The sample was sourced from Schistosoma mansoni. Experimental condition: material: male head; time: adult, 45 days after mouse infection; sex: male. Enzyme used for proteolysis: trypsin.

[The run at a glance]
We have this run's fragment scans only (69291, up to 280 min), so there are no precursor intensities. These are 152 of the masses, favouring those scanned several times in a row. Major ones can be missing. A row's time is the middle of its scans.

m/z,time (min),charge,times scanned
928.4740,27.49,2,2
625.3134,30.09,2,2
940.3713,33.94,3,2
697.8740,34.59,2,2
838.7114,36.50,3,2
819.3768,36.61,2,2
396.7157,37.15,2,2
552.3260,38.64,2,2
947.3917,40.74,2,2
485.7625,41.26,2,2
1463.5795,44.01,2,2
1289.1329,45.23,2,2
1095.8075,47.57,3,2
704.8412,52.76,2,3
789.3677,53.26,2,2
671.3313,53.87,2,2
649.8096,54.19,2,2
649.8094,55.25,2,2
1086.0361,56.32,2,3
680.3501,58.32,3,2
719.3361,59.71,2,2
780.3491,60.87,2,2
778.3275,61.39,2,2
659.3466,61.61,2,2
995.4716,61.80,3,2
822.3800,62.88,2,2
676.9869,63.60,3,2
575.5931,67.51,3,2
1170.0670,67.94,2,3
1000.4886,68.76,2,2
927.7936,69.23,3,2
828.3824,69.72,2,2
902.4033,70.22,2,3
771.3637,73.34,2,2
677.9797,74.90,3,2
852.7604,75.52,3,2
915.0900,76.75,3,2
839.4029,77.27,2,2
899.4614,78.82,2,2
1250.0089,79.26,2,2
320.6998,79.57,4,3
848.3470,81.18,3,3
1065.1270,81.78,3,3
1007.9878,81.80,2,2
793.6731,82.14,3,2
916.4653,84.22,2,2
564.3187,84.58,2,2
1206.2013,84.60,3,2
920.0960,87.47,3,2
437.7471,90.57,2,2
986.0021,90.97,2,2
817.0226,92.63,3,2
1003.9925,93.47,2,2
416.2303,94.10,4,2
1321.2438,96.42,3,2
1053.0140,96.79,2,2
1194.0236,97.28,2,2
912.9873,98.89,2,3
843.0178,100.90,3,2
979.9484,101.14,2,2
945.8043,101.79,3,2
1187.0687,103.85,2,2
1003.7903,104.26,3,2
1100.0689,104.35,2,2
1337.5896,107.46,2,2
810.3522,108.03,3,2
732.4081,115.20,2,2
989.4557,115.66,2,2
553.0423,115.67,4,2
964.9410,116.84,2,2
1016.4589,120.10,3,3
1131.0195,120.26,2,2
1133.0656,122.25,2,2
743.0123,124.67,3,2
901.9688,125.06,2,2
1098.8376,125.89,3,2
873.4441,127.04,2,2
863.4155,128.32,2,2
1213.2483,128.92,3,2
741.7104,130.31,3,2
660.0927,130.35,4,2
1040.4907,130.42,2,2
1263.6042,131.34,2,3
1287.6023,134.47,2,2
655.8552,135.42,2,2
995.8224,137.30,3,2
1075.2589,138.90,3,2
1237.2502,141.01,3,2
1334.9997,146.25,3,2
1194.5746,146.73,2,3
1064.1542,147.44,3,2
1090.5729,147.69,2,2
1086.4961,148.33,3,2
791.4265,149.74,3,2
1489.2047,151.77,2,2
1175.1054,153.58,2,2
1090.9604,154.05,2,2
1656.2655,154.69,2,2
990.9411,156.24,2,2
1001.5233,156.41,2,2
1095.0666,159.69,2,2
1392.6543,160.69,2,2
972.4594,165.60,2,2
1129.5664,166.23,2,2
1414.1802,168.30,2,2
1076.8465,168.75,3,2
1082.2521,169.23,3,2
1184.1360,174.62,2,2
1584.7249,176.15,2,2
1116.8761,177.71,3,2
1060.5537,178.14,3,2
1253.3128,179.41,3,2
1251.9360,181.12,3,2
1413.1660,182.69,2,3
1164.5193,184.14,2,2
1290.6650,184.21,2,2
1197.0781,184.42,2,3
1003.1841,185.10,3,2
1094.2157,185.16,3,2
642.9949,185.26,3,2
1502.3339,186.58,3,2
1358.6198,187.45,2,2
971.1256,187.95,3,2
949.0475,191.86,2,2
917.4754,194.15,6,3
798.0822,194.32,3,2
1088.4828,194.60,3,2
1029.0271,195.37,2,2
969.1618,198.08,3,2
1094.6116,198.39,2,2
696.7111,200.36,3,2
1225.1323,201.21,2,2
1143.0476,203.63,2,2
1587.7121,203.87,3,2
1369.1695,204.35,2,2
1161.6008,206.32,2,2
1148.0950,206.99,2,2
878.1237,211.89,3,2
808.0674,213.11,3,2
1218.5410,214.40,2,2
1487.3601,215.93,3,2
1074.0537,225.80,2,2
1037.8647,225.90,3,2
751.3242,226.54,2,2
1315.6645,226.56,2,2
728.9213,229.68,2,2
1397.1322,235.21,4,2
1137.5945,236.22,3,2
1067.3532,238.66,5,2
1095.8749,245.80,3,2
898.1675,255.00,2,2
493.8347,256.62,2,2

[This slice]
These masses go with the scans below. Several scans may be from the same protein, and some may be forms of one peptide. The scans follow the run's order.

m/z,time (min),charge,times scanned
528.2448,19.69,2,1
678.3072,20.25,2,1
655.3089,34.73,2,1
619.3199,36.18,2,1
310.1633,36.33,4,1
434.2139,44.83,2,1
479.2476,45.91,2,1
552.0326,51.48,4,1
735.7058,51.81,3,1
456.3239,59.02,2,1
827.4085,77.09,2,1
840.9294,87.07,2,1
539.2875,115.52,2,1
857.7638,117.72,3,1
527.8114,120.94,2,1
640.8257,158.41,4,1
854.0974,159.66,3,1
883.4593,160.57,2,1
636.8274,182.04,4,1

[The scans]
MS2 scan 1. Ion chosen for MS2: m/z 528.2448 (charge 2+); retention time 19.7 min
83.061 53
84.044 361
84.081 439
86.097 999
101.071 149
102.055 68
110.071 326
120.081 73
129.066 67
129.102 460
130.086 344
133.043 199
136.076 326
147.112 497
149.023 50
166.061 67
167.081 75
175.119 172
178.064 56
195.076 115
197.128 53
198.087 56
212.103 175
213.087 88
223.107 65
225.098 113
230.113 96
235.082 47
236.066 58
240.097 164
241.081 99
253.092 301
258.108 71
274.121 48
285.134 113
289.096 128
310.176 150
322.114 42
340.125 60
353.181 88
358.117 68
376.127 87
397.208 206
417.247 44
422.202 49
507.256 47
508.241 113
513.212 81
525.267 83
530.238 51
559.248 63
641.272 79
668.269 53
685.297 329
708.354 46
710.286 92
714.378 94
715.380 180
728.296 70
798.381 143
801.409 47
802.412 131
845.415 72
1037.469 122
Marked peaks: 147.112 = y1 +K | 310.176 = y2 +Y | 397.208 = y3 +S | 525.267 = y4 +Q | 685.297 = y5 +C[Carbamidomethyl] | 798.381 = y6 +I | 258.108 = b2 +QE | 129.102 = y1-H2O | 130.086 = y1-NH3 | 507.256 = y4-H2O | 508.241 = y4-NH3 | 668.269 = y5-NH3 | 240.097 = b2-H2O | 241.081 = b2-NH3 | 353.181 = b3-H2O | 513.212 = b4-H2O | 641.272 = b5-H2O | 728.296 = b6-H2O | 101.071 = a1 | 230.113 = a2 | 274.121 = IC[Carbamidomethyl] internal | 289.096 = C[Carbamidomethyl]Q internal | 358.117 = C[Carbamidomethyl]QS-H2O internal | 376.127 = C[Carbamidomethyl]QS internal | 84.044 = immonium E-H2O | 84.081 = immonium K-NH3 | 86.097 = immonium L/I | 102.055 = immonium E | 133.043 = immonium C(cam) | 136.076 = immonium Y
What it could be:
* QEIC[Carbamidomethyl]QSYK, 99%
From: Annexin B22 (Smp_074150, C4QH88)

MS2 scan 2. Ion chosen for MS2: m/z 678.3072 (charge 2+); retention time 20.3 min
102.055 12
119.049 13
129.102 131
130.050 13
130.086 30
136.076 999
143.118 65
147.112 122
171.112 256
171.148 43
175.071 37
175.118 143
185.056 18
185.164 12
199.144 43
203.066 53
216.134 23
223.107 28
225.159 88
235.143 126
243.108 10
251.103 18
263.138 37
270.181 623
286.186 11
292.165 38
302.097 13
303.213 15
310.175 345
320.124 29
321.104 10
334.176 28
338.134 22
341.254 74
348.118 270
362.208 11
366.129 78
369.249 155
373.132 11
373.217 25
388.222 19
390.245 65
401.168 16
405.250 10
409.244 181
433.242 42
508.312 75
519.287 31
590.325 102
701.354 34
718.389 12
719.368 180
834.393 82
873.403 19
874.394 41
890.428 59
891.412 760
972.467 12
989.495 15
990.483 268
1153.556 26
Marked peaks: no ion series assigned
What it could be: not identified

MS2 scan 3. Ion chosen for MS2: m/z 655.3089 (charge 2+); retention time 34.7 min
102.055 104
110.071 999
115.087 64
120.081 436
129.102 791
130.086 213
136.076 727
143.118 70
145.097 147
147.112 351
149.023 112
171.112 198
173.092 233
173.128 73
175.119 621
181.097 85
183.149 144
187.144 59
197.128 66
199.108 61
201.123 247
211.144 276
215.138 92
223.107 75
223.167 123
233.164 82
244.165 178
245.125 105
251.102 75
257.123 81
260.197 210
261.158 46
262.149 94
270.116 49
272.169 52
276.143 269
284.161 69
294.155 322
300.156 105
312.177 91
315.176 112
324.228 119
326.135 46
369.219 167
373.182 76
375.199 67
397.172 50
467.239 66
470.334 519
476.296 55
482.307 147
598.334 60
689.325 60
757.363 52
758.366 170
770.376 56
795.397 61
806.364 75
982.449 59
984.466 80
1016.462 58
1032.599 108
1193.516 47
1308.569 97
Marked peaks: 175.119 = y1 +R | 375.199 = y3 +AE | 806.364 = y8 | 199.108 = b2 +PT | 300.156 = b3 +T | 181.097 = b2-H2O | 171.112 = a2 | 102.055 = immonium E | 120.081 = immonium F
What it could be:
* PTTGFSASADAER, 40%
* another sequence or form, 60%
From: Annexin B22 (Smp_074150, C4QH88), if the peptide is right

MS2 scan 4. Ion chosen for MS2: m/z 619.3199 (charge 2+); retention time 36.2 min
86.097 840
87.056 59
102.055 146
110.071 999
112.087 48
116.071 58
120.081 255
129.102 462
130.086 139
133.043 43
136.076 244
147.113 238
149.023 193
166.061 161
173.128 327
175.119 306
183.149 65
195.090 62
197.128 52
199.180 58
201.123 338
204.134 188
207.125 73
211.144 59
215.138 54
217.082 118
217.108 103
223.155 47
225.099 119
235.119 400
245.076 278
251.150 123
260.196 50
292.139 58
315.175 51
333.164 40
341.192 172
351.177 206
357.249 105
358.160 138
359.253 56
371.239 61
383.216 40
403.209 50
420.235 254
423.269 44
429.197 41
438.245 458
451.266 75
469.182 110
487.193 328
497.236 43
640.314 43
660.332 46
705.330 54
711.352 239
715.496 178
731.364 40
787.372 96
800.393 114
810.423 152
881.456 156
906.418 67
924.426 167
Marked peaks: 147.113 = y1 +K | 204.134 = y2 +G | 341.192 = y3 +H | 438.245 = y4 +P | 787.372 = y7 +SFD | 924.426 = y8 +H | 201.123 = b2 +SL | 451.266 = b4 +IH | 800.393 = b7 +SFD | 129.102 = y1-H2O | 130.086 = y1-NH3 | 420.235 = y4-H2O | 906.418 = y8-H2O | 173.128 = a2 | 423.269 = a4 | 207.125 = PH-CO internal | 223.155 = IH-CO internal | 225.099 = HS internal | 235.119 = PH internal | 251.150 = IH internal | 292.139 = PHG internal | 487.193 = HSFD internal | 86.097 = immonium L/I | 110.071 = immonium H | 120.081 = immonium F
What it could be:
* SLIHSFDPHGK, 99%
From: Annexin B22 (Smp_074150, C4QH88)

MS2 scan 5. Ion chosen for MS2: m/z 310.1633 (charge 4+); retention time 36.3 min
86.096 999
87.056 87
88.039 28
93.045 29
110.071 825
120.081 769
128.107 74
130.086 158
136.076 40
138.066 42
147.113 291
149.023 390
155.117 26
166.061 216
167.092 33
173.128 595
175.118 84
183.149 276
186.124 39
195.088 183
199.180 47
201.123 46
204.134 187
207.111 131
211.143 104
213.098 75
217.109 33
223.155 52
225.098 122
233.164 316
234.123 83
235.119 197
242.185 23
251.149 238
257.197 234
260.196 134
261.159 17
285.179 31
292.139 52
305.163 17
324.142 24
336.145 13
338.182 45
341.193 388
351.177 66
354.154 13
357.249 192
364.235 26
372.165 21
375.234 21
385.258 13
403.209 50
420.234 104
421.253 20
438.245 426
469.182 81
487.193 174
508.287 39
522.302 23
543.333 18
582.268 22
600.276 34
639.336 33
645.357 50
Same neutral mass as scan 4, at another charge and at about the same time. The peaks in common include that scan's b2, y1, y2, y3 and y4.
Marked peaks: 147.113 = y1 +K | 204.134 = y2 +G | 341.193 = y3 +H | 438.245 = y4 +P | 201.123 = b2 +SL | 130.086 = y1-NH3 | 186.124 = y2-H2O | 420.234 = y4-H2O | 173.128 = a2 | 167.092 = HG-CO internal | 195.088 = HG internal | 223.155 = IH-CO internal | 225.098 = HS internal | 235.119 = PH internal | 251.149 = IH internal | 292.139 = PHG internal | 338.182 = IHS internal | 354.154 = HSF-H2O internal | 364.235 = LIH internal | 372.165 = HSF internal | 487.193 = HSFD internal | 86.096 = immonium L/I | 88.039 = immonium D | 110.071 = immonium H | 120.081 = immonium F
What it could be:
* SLIHSFDPHGK, 99%
From: Annexin B22 (Smp_074150, C4QH88)

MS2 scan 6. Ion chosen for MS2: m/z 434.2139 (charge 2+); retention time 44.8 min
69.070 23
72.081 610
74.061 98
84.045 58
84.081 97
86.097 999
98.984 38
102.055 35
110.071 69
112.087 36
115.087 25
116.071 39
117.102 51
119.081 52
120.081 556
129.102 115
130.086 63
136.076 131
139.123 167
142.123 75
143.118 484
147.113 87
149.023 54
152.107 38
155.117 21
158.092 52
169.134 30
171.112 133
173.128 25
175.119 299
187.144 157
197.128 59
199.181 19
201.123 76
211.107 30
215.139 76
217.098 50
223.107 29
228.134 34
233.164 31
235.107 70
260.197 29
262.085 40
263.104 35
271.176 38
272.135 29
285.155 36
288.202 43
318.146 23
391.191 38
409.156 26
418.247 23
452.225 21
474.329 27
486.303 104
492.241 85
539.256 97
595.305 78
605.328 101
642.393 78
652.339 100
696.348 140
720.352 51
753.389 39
Marked peaks: 175.119 = y1 +R | 391.191 = y3 +SE | 492.241 = y4 +T | 605.328 = y5 +L | 720.352 = y6 +D | 263.104 = b2 +FD | 158.092 = y1-NH3 | 235.107 = a2 | 74.061 = immonium T | 84.045 = immonium E-H2O | 86.097 = immonium L/I | 102.055 = immonium E | 112.087 = immonium R-NH3 | 120.081 = immonium F
What it could be:
* FDLTSER, 99%
From: Putative rab (A0A3Q0KN12)

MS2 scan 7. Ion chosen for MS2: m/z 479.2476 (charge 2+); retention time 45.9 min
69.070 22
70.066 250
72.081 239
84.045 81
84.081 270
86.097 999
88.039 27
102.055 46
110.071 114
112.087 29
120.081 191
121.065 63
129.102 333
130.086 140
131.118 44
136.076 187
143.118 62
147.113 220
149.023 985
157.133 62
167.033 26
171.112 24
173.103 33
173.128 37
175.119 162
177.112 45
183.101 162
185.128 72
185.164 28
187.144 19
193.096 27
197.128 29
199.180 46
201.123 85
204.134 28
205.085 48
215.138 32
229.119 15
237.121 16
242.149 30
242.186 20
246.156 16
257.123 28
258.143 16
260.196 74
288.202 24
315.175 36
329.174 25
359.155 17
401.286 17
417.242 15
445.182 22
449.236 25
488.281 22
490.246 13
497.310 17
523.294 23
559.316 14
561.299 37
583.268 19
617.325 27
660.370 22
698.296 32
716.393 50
Marked peaks: 147.113 = y1 +K | 260.196 = y2 +L | 490.246 = y4 +DD | 583.268 = b5 | 698.296 = b6 +D | 129.102 = y1-H2O | 130.086 = y1-NH3 | 242.186 = y2-H2O | 84.045 = a1 | 359.155 = KDD internal | 84.081 = immonium K-NH3 | 86.097 = immonium L/I | 88.039 = immonium D
What it could be:
* [Gln->pyro-Glu]-QDLKDDLK, 99%
From: Annexin B22 (Smp_074150, C4QH88)

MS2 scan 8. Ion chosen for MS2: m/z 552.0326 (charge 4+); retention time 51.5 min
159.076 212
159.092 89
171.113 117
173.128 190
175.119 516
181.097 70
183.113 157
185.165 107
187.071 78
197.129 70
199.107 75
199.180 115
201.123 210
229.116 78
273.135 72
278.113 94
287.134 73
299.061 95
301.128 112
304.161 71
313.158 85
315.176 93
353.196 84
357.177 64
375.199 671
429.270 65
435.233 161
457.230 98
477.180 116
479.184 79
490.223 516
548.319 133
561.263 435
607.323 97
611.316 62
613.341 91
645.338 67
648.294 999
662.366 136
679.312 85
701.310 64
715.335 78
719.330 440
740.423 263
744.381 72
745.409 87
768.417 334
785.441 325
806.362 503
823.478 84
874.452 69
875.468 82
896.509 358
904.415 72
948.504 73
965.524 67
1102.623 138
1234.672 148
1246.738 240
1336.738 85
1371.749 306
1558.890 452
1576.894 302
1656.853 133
Marked peaks: 175.119 = y1 +R | 304.161 = y2 +E | 375.199 = y3 +A | 490.223 = y4 +D | 561.263 = y5 +A | 648.294 = y6 +S | 719.330 = y7 +A | 806.362 = y8 +S | 301.128 = b2 +HY | 457.230 = b3 +R | 229.116 = b3^2 | 768.417 = b6 +PTI | 896.509 = b7 +K | 287.134 = y2-NH3 | 1234.672 = b11-H2O | 273.135 = a2 | 740.423 = a6 | 159.076 = TG internal | 171.113 = PT-CO internal | 181.097 = PT-H2O internal | 187.071 = AD internal | 199.107 = PT internal | 357.177 = PTTG internal
What it could be:
* HYRPTIKPTTGFSASADAER, 99%
From: Annexin B22 (Smp_074150, C4QH88)

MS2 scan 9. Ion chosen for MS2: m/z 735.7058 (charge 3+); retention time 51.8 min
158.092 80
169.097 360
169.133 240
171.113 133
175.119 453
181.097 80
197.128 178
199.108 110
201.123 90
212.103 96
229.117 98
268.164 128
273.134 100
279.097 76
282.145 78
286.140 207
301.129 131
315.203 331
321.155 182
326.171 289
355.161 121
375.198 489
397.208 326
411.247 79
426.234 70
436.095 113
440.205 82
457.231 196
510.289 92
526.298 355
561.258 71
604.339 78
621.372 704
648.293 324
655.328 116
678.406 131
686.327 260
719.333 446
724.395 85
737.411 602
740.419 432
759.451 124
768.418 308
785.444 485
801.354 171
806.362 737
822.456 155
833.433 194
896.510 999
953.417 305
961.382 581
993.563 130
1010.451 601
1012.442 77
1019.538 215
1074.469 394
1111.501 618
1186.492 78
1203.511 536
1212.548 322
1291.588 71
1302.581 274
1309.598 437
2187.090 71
Same neutral mass as scan 8, at another charge and at about the same time. Recurring here: scan 8's b6, b7, y1, y3, y5, y6, y7 and y8.
Marked peaks: 175.119 = y1 +R | 375.198 = y3 +AE | 561.258 = y5 +AD | 648.293 = y6 +S | 719.333 = y7 +A | 806.362 = y8 +S | 1010.451 = y10 +GF | 1111.501 = y11 +T | 1212.548 = y12 +T | 1309.598 = y13 +P | 301.129 = b2 +HY | 457.231 = b3 +R | 229.117 = b3^2 | 655.328 = b5 +PT | 768.418 = b6 +I | 896.510 = b7 +K | 993.563 = b8 +P | 158.092 = y1-NH3 | 1291.588 = y13-H2O | 440.205 = b3-NH3 | 273.134 = a2 | 740.419 = a6 | 171.113 = PT-CO internal | 181.097 = PT-H2O internal | 199.108 = PT internal
What it could be:
* HYRPTIKPTTGFSASADAER, 99%
From: Annexin B22 (Smp_074150, C4QH88)
Looks chimeric with: APVEIC[Carbamidomethyl]DC[Carbamidomethyl]PNPAK, charge 2, m/z 735.84; its peaks: 169.097 = b2 | 268.164 = b3 | 315.203 = y3 | 397.208 = b4 | 510.289 = b5 | 526.298 = y5 | 686.327 = y6 | 801.354 = y7 | 961.382 = y8 | 1074.469 = y9 | 1203.511 = y10 | 1302.581 = y11

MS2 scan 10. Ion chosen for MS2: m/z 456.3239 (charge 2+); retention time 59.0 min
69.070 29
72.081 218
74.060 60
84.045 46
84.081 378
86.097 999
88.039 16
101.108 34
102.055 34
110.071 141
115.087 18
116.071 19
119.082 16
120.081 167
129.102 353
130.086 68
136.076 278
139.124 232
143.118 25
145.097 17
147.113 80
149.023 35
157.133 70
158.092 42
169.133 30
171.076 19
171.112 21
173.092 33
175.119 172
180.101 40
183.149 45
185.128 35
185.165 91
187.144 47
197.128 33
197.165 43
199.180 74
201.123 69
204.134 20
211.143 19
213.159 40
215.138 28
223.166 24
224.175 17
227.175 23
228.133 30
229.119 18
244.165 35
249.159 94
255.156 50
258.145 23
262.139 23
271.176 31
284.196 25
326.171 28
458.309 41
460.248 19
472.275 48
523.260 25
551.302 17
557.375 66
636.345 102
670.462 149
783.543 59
Marked peaks: 175.119 = y1 +R | 458.309 = y4 +AVL | 557.375 = y5 +V | 670.462 = y6 +L | 783.543 = y7 +L | 158.092 = y1-NH3 | 271.176 = y2-NH3 | 224.175 = b2-H2O | 101.108 = a1 | 284.196 = LVA internal | 72.081 = immonium V | 84.081 = immonium K-NH3 | 86.097 = immonium L/I
What it could be:
* KLLVAVLR, 99%
From: Annexin B22 (Smp_074150, C4QH88)

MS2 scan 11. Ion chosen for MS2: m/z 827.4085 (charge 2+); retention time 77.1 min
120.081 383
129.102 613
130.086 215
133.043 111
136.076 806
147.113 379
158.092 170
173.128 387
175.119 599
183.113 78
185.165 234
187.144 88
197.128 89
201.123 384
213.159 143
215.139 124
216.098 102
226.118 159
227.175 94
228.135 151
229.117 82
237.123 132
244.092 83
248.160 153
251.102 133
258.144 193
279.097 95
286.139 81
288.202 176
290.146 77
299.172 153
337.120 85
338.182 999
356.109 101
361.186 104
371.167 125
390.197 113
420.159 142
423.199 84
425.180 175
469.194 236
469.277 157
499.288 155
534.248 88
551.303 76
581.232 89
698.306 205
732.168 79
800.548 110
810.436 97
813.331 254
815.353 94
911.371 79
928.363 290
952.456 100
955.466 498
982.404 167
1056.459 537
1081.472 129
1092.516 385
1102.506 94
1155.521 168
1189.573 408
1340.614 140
Marked peaks: 175.119 = y1 +R | 338.182 = y2 +Y | 698.306 = y6 | 813.331 = y7 +D | 928.363 = y8 +D | 1056.459 = y9 +K | 1155.521 = y10 +V | 1340.614 = y12 +NA | 201.123 = b2 +SL | 499.288 = b5 +LNA | 158.092 = y1-NH3 | 183.113 = b2-H2O | 173.128 = a2 | 299.172 = LNA internal | 136.076 = immonium Y
What it could be:
* SLLNAVKDDTSGDYR, 99%
From: Annexin B22 (Smp_074150, C4QH88)

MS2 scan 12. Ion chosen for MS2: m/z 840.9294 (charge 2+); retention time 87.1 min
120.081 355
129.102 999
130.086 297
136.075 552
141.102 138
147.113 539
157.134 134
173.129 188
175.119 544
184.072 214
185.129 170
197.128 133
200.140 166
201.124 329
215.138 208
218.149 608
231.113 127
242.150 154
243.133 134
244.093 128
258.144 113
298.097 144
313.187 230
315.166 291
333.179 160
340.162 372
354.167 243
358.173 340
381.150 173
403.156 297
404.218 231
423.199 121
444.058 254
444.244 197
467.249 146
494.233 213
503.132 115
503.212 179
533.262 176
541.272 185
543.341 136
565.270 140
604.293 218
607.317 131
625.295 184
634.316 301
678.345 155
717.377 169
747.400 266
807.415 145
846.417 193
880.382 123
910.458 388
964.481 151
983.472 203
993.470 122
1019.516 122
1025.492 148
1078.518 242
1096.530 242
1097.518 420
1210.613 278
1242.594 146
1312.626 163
Marked peaks: 147.113 = y1 +K | 218.149 = y2 +A | 333.179 = y3 +D | 404.218 = y4 +A | 533.262 = y5 +E | 604.293 = y6 +A | 717.377 = y7 +L | 846.417 = y8 +E | 983.472 = y9 +H | 1097.518 = y10 +N | 1210.613 = y11 +I | 358.173 = b4 | 964.481 = b9 | 130.086 = y1-NH3 | 200.140 = y2-H2O | 201.124 = y2-NH3 | 315.166 = y3-H2O | 340.162 = b4-H2O | 129.102 = a2 | 381.150 = NHE internal | 494.233 = INHE internal
What it could be:
* GVNSIINHELAEADAK, 99%
From: Annexin B22 (Smp_074150, C4QH88)

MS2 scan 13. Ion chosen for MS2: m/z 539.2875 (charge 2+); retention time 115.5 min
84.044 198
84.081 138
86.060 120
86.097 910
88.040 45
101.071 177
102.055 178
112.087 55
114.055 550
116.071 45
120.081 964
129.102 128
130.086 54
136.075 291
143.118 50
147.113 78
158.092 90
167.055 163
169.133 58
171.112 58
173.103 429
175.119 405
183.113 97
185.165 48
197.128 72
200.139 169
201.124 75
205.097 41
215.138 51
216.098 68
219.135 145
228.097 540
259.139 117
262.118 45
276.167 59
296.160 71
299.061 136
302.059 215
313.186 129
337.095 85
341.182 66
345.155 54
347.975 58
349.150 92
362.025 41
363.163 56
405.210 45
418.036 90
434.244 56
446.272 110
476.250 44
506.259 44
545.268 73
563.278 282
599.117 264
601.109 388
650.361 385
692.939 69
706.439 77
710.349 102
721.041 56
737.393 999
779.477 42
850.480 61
Marked peaks: 175.119 = y1 +R | 276.167 = y2 +T | 446.272 = y4 +GI | 650.361 = y6 +GF | 737.393 = y7 +S | 850.480 = y8 +I | 114.055 = b1 +[Acetyl]-A | 228.097 = b2 +N | 341.182 = b3 +I | 158.092 = y1-NH3 | 259.139 = y2-NH3 | 86.060 = a1 | 313.186 = a3 | 143.118 = GI-CO internal | 171.112 = GI internal | 183.113 = IS-H2O internal | 197.128 = IT-H2O internal | 201.124 = IS internal | 205.097 = GF internal | 215.138 = IT internal | 262.118 = GFG internal | 349.150 = SGFG internal | 86.097 = immonium L/I | 112.087 = immonium R-NH3 | 120.081 = immonium F
What it could be:
* [Acetyl]-ANISGFGITR, 99%
From: Annexin B22 (Smp_074150, C4QH88)
Looks chimeric with: FSQIVEEAFGTTER, charge 3, m/z 538.60; its peaks: 363.163 = b3 | 405.210 = y3 | 476.250 = b4 | 506.259 = y4 | 563.278 = y5 | 710.349 = y6

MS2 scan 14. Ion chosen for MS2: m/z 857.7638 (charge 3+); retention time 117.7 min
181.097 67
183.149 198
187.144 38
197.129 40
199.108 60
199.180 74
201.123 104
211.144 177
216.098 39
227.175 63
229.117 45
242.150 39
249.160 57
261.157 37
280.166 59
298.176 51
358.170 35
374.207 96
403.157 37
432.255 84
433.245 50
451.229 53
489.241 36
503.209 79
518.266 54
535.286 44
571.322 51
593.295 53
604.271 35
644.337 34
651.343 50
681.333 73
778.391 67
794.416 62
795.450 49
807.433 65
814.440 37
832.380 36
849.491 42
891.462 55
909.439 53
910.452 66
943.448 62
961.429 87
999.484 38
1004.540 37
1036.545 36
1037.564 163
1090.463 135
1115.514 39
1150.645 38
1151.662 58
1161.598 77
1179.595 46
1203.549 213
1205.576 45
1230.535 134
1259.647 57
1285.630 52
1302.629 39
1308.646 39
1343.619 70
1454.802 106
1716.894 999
Marked peaks: 518.266 = y6 | 681.333 = y7 +Y | 794.416 = y8 +L | 909.439 = y9 +D | 358.170 = b4 | 1205.576 = y12-H2O
What it could be:
* GVNSIINHELAEADAKDLYASGAGR, 60%
* another sequence or form, 40%
From: Annexin B22 (Smp_074150, C4QH88), if the peptide is right
Looks chimeric with: LLLQSHDIDGSQIISTGPHGQLLK, charge 3, m/z 857.47; its peaks: 227.175 = b2 | 807.433 = b7 | 849.491 = y8 | 1037.564 = y10 | 1179.595 = b11

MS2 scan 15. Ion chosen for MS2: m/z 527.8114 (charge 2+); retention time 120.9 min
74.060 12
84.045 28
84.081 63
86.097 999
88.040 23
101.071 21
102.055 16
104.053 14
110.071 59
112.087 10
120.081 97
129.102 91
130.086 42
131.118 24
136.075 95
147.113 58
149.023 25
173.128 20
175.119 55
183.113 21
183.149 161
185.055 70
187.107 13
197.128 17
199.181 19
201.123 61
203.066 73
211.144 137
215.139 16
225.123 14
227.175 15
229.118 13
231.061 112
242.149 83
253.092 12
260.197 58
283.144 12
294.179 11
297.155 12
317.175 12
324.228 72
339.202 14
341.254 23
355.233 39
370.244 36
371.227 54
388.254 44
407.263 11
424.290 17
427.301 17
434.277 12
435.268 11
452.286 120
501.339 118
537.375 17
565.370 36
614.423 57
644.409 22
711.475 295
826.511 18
Marked peaks: 147.113 = y1 +K | 260.197 = y2 +L | 388.254 = y3 +Q | 501.339 = y4 +L | 614.423 = y5 +I | 711.475 = y6 +P | 231.061 = b2 +DD | 129.102 = y1-H2O | 130.086 = y1-NH3 | 370.244 = y3-H2O | 371.227 = y3-NH3 | 88.040 = a1 | 203.066 = a2 | 183.149 = IP-CO internal | 199.181 = IL-CO internal | 201.123 = DI-CO internal | 211.144 = IP internal | 227.175 = IL internal | 229.118 = DI internal | 242.149 = LQ internal | 324.228 = IPI internal | 355.233 = ILQ internal | 452.286 = PILQ internal | 565.370 = PILQL internal | 84.045 = immonium Q-NH3 | 84.081 = immonium K-NH3 | 86.097 = immonium L/I | 101.071 = immonium Q
What it could be:
* DDIPILQLK, 99%
From: Annexin B22 (Smp_074150, C4QH88)

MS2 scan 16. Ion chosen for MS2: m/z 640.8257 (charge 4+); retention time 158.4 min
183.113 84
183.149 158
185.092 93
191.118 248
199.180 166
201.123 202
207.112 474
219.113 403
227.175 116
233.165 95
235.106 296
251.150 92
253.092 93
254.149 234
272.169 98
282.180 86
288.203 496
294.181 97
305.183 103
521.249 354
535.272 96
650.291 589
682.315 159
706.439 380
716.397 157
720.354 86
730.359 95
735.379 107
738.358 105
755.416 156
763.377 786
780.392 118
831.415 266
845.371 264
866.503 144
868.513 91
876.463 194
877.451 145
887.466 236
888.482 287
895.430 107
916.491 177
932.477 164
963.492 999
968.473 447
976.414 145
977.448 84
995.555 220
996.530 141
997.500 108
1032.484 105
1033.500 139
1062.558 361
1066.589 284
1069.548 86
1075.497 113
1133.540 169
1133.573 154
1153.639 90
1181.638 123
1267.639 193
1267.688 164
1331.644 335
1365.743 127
Marked peaks: 305.183 = y3 +GTK | 780.392 = y8 | 895.430 = y9 +D | 1032.484 = y10 +H | 1331.644 = y12 +WL | 738.358 = y20^3 | 235.106 = b2 +YA | 916.491 = b8 | 201.123 = y4-NH3^2 | 716.397 = y8-CH4SO | 763.377 = y8-NH3 | 1267.639 = y12-CH4SO | 207.112 = a2
What it could be:
* YAIDRPSLIAEWLHDSM[Oxidation]AGLGTK, 90%
From: Annexin B22 (Smp_074150, C4QH88)

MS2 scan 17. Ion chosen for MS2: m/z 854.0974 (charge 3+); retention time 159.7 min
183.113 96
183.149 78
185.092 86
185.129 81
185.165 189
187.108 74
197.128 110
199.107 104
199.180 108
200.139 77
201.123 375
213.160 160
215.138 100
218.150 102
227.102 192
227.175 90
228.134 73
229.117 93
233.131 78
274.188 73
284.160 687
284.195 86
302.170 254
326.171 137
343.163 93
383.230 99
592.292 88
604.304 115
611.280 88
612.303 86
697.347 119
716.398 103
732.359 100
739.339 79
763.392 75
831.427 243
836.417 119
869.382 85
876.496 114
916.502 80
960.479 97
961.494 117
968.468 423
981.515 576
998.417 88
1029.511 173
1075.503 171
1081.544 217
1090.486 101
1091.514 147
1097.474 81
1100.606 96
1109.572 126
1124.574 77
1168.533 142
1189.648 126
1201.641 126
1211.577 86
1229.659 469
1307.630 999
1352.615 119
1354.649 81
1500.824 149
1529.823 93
Marked peaks: 916.502 = b8 | 1100.606 = b10 +IA | 1229.659 = b11 +E | 201.123 = y4-NH3^2 | 716.398 = y8-CH4SO | 831.427 = y9-CH4SO
What it could be:
* YAIDRPSLIAEWLHDSM[Oxidation]AGLGTK, 60%
* another sequence or form, 40%
From: Annexin B22 (Smp_074150, C4QH88), if the peptide is right

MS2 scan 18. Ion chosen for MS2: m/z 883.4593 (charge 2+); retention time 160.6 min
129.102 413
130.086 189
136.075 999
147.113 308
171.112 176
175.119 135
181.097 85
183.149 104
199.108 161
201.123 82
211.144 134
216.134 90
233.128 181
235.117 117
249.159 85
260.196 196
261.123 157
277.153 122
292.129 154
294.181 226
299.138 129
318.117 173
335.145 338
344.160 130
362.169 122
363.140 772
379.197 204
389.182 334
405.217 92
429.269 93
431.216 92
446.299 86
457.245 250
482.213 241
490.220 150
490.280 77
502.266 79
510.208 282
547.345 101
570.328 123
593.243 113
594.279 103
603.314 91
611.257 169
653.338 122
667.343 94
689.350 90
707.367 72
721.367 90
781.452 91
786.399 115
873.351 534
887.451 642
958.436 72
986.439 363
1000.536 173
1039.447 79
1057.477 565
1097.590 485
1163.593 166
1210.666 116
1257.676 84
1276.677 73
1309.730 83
Marked peaks: 147.113 = y1 +K | 294.181 = y2 +F | 457.245 = y3 +Y | 570.328 = y4 +I | 786.399 = y6 +SE | 887.451 = y7 +T | 1000.536 = y8 +L | 1163.593 = y9 +Y | 1276.677 = y10 +L | 199.108 = b2 +TP | 362.169 = b3 +Y | 603.314 = b5 +QL | 129.102 = y1-H2O | 130.086 = y1-NH3 | 277.153 = y2-NH3 | 181.097 = b2-H2O | 344.160 = b3-H2O | 171.112 = a2 | 389.182 = PYQ internal | 431.216 = LTSE internal | 502.266 = PYQL internal | 136.075 = immonium Y
What it could be:
* TPYQLYLTSEIYFK, 99%
From: Annexin B22 (Smp_074150, C4QH88)

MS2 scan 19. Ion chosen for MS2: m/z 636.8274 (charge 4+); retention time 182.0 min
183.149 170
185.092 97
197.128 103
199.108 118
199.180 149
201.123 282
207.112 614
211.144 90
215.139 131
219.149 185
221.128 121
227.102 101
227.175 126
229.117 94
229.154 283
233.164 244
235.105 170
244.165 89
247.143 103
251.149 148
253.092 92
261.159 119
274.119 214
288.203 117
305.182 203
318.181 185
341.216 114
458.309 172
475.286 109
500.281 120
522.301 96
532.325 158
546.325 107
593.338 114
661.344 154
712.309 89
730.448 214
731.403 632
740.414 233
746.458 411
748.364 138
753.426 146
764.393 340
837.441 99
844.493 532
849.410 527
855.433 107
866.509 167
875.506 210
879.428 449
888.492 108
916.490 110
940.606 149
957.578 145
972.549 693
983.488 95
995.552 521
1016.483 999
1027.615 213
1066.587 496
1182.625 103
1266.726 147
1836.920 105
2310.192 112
Against scan 16, this peptide measures about 15.99 Da lighter. The peaks in common include that scan's b2, b8 and y3. Shifted by that mass: that scan's y8 to 764.393, y9 to 879.428, y10 to 1016.483.
Marked peaks: 305.182 = y3 +GTK | 475.286 = y5 +GL | 546.325 = y6 +A | 764.393 = y8 +SM | 879.428 = y9 +D | 1016.483 = y10 +H | 2310.192 = y21 | 235.105 = b2 +YA | 916.490 = b8 | 201.123 = y4-NH3^2 | 207.112 = a2 | 888.492 = a8
What it could be:
* YAIDRPSLIAEWLHDSMAGLGTK, 90%
From: Annexin B22 (Smp_074150, C4QH88)

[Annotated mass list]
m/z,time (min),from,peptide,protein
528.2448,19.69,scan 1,QEIC[Carbamidomethyl]QSYK,Smp_074150
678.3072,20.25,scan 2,unknown,-
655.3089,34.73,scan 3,PTTGFSASADAER (only a guess),"Smp_074150, if the peptide is right"
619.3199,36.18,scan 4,SLIHSFDPHGK,Smp_074150
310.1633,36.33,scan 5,SLIHSFDPHGK,Smp_074150
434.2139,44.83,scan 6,FDLTSER,Putative rab (A0A3Q0KN12)
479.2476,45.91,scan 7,[Gln->pyro-Glu]-QDLKDDLK,Smp_074150
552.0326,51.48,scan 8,HYRPTIKPTTGFSASADAER,Smp_074150
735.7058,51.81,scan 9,HYRPTIKPTTGFSASADAER,Smp_074150
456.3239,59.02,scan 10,KLLVAVLR,Smp_074150
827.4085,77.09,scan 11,SLLNAVKDDTSGDYR,Smp_074150
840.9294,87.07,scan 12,GVNSIINHELAEADAK,Smp_074150
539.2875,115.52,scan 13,[Acetyl]-ANISGFGITR,Smp_074150
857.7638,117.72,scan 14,GVNSIINHELAEADAKDLYASGAGR (uncertain),"Smp_074150, if the peptide is right"
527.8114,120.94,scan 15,DDIPILQLK,Smp_074150
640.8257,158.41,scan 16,YAIDRPSLIAEWLHDSM[Oxidation]AGLGTK,Smp_074150
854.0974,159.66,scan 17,YAIDRPSLIAEWLHDSM[Oxidation]AGLGTK (uncertain),"Smp_074150, if the peptide is right"
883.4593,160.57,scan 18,TPYQLYLTSEIYFK,Smp_074150
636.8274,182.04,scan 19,YAIDRPSLIAEWLHDSMAGLGTK,Smp_074150

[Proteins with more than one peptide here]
- Scans 1, 4, 5, 7, 8, 9, 10, 11, 12, 13, 15, 16, 18 and 19: 11 peptides of Annexin B22 (Smp_074150, C4QH88). These scans cover residues 2-42, 70-77, 82-89, 189-197, 203-218, 243-256, 276-306 and 336-350 of its 365 residues. Scans 3, 14 and 17 may belong here too.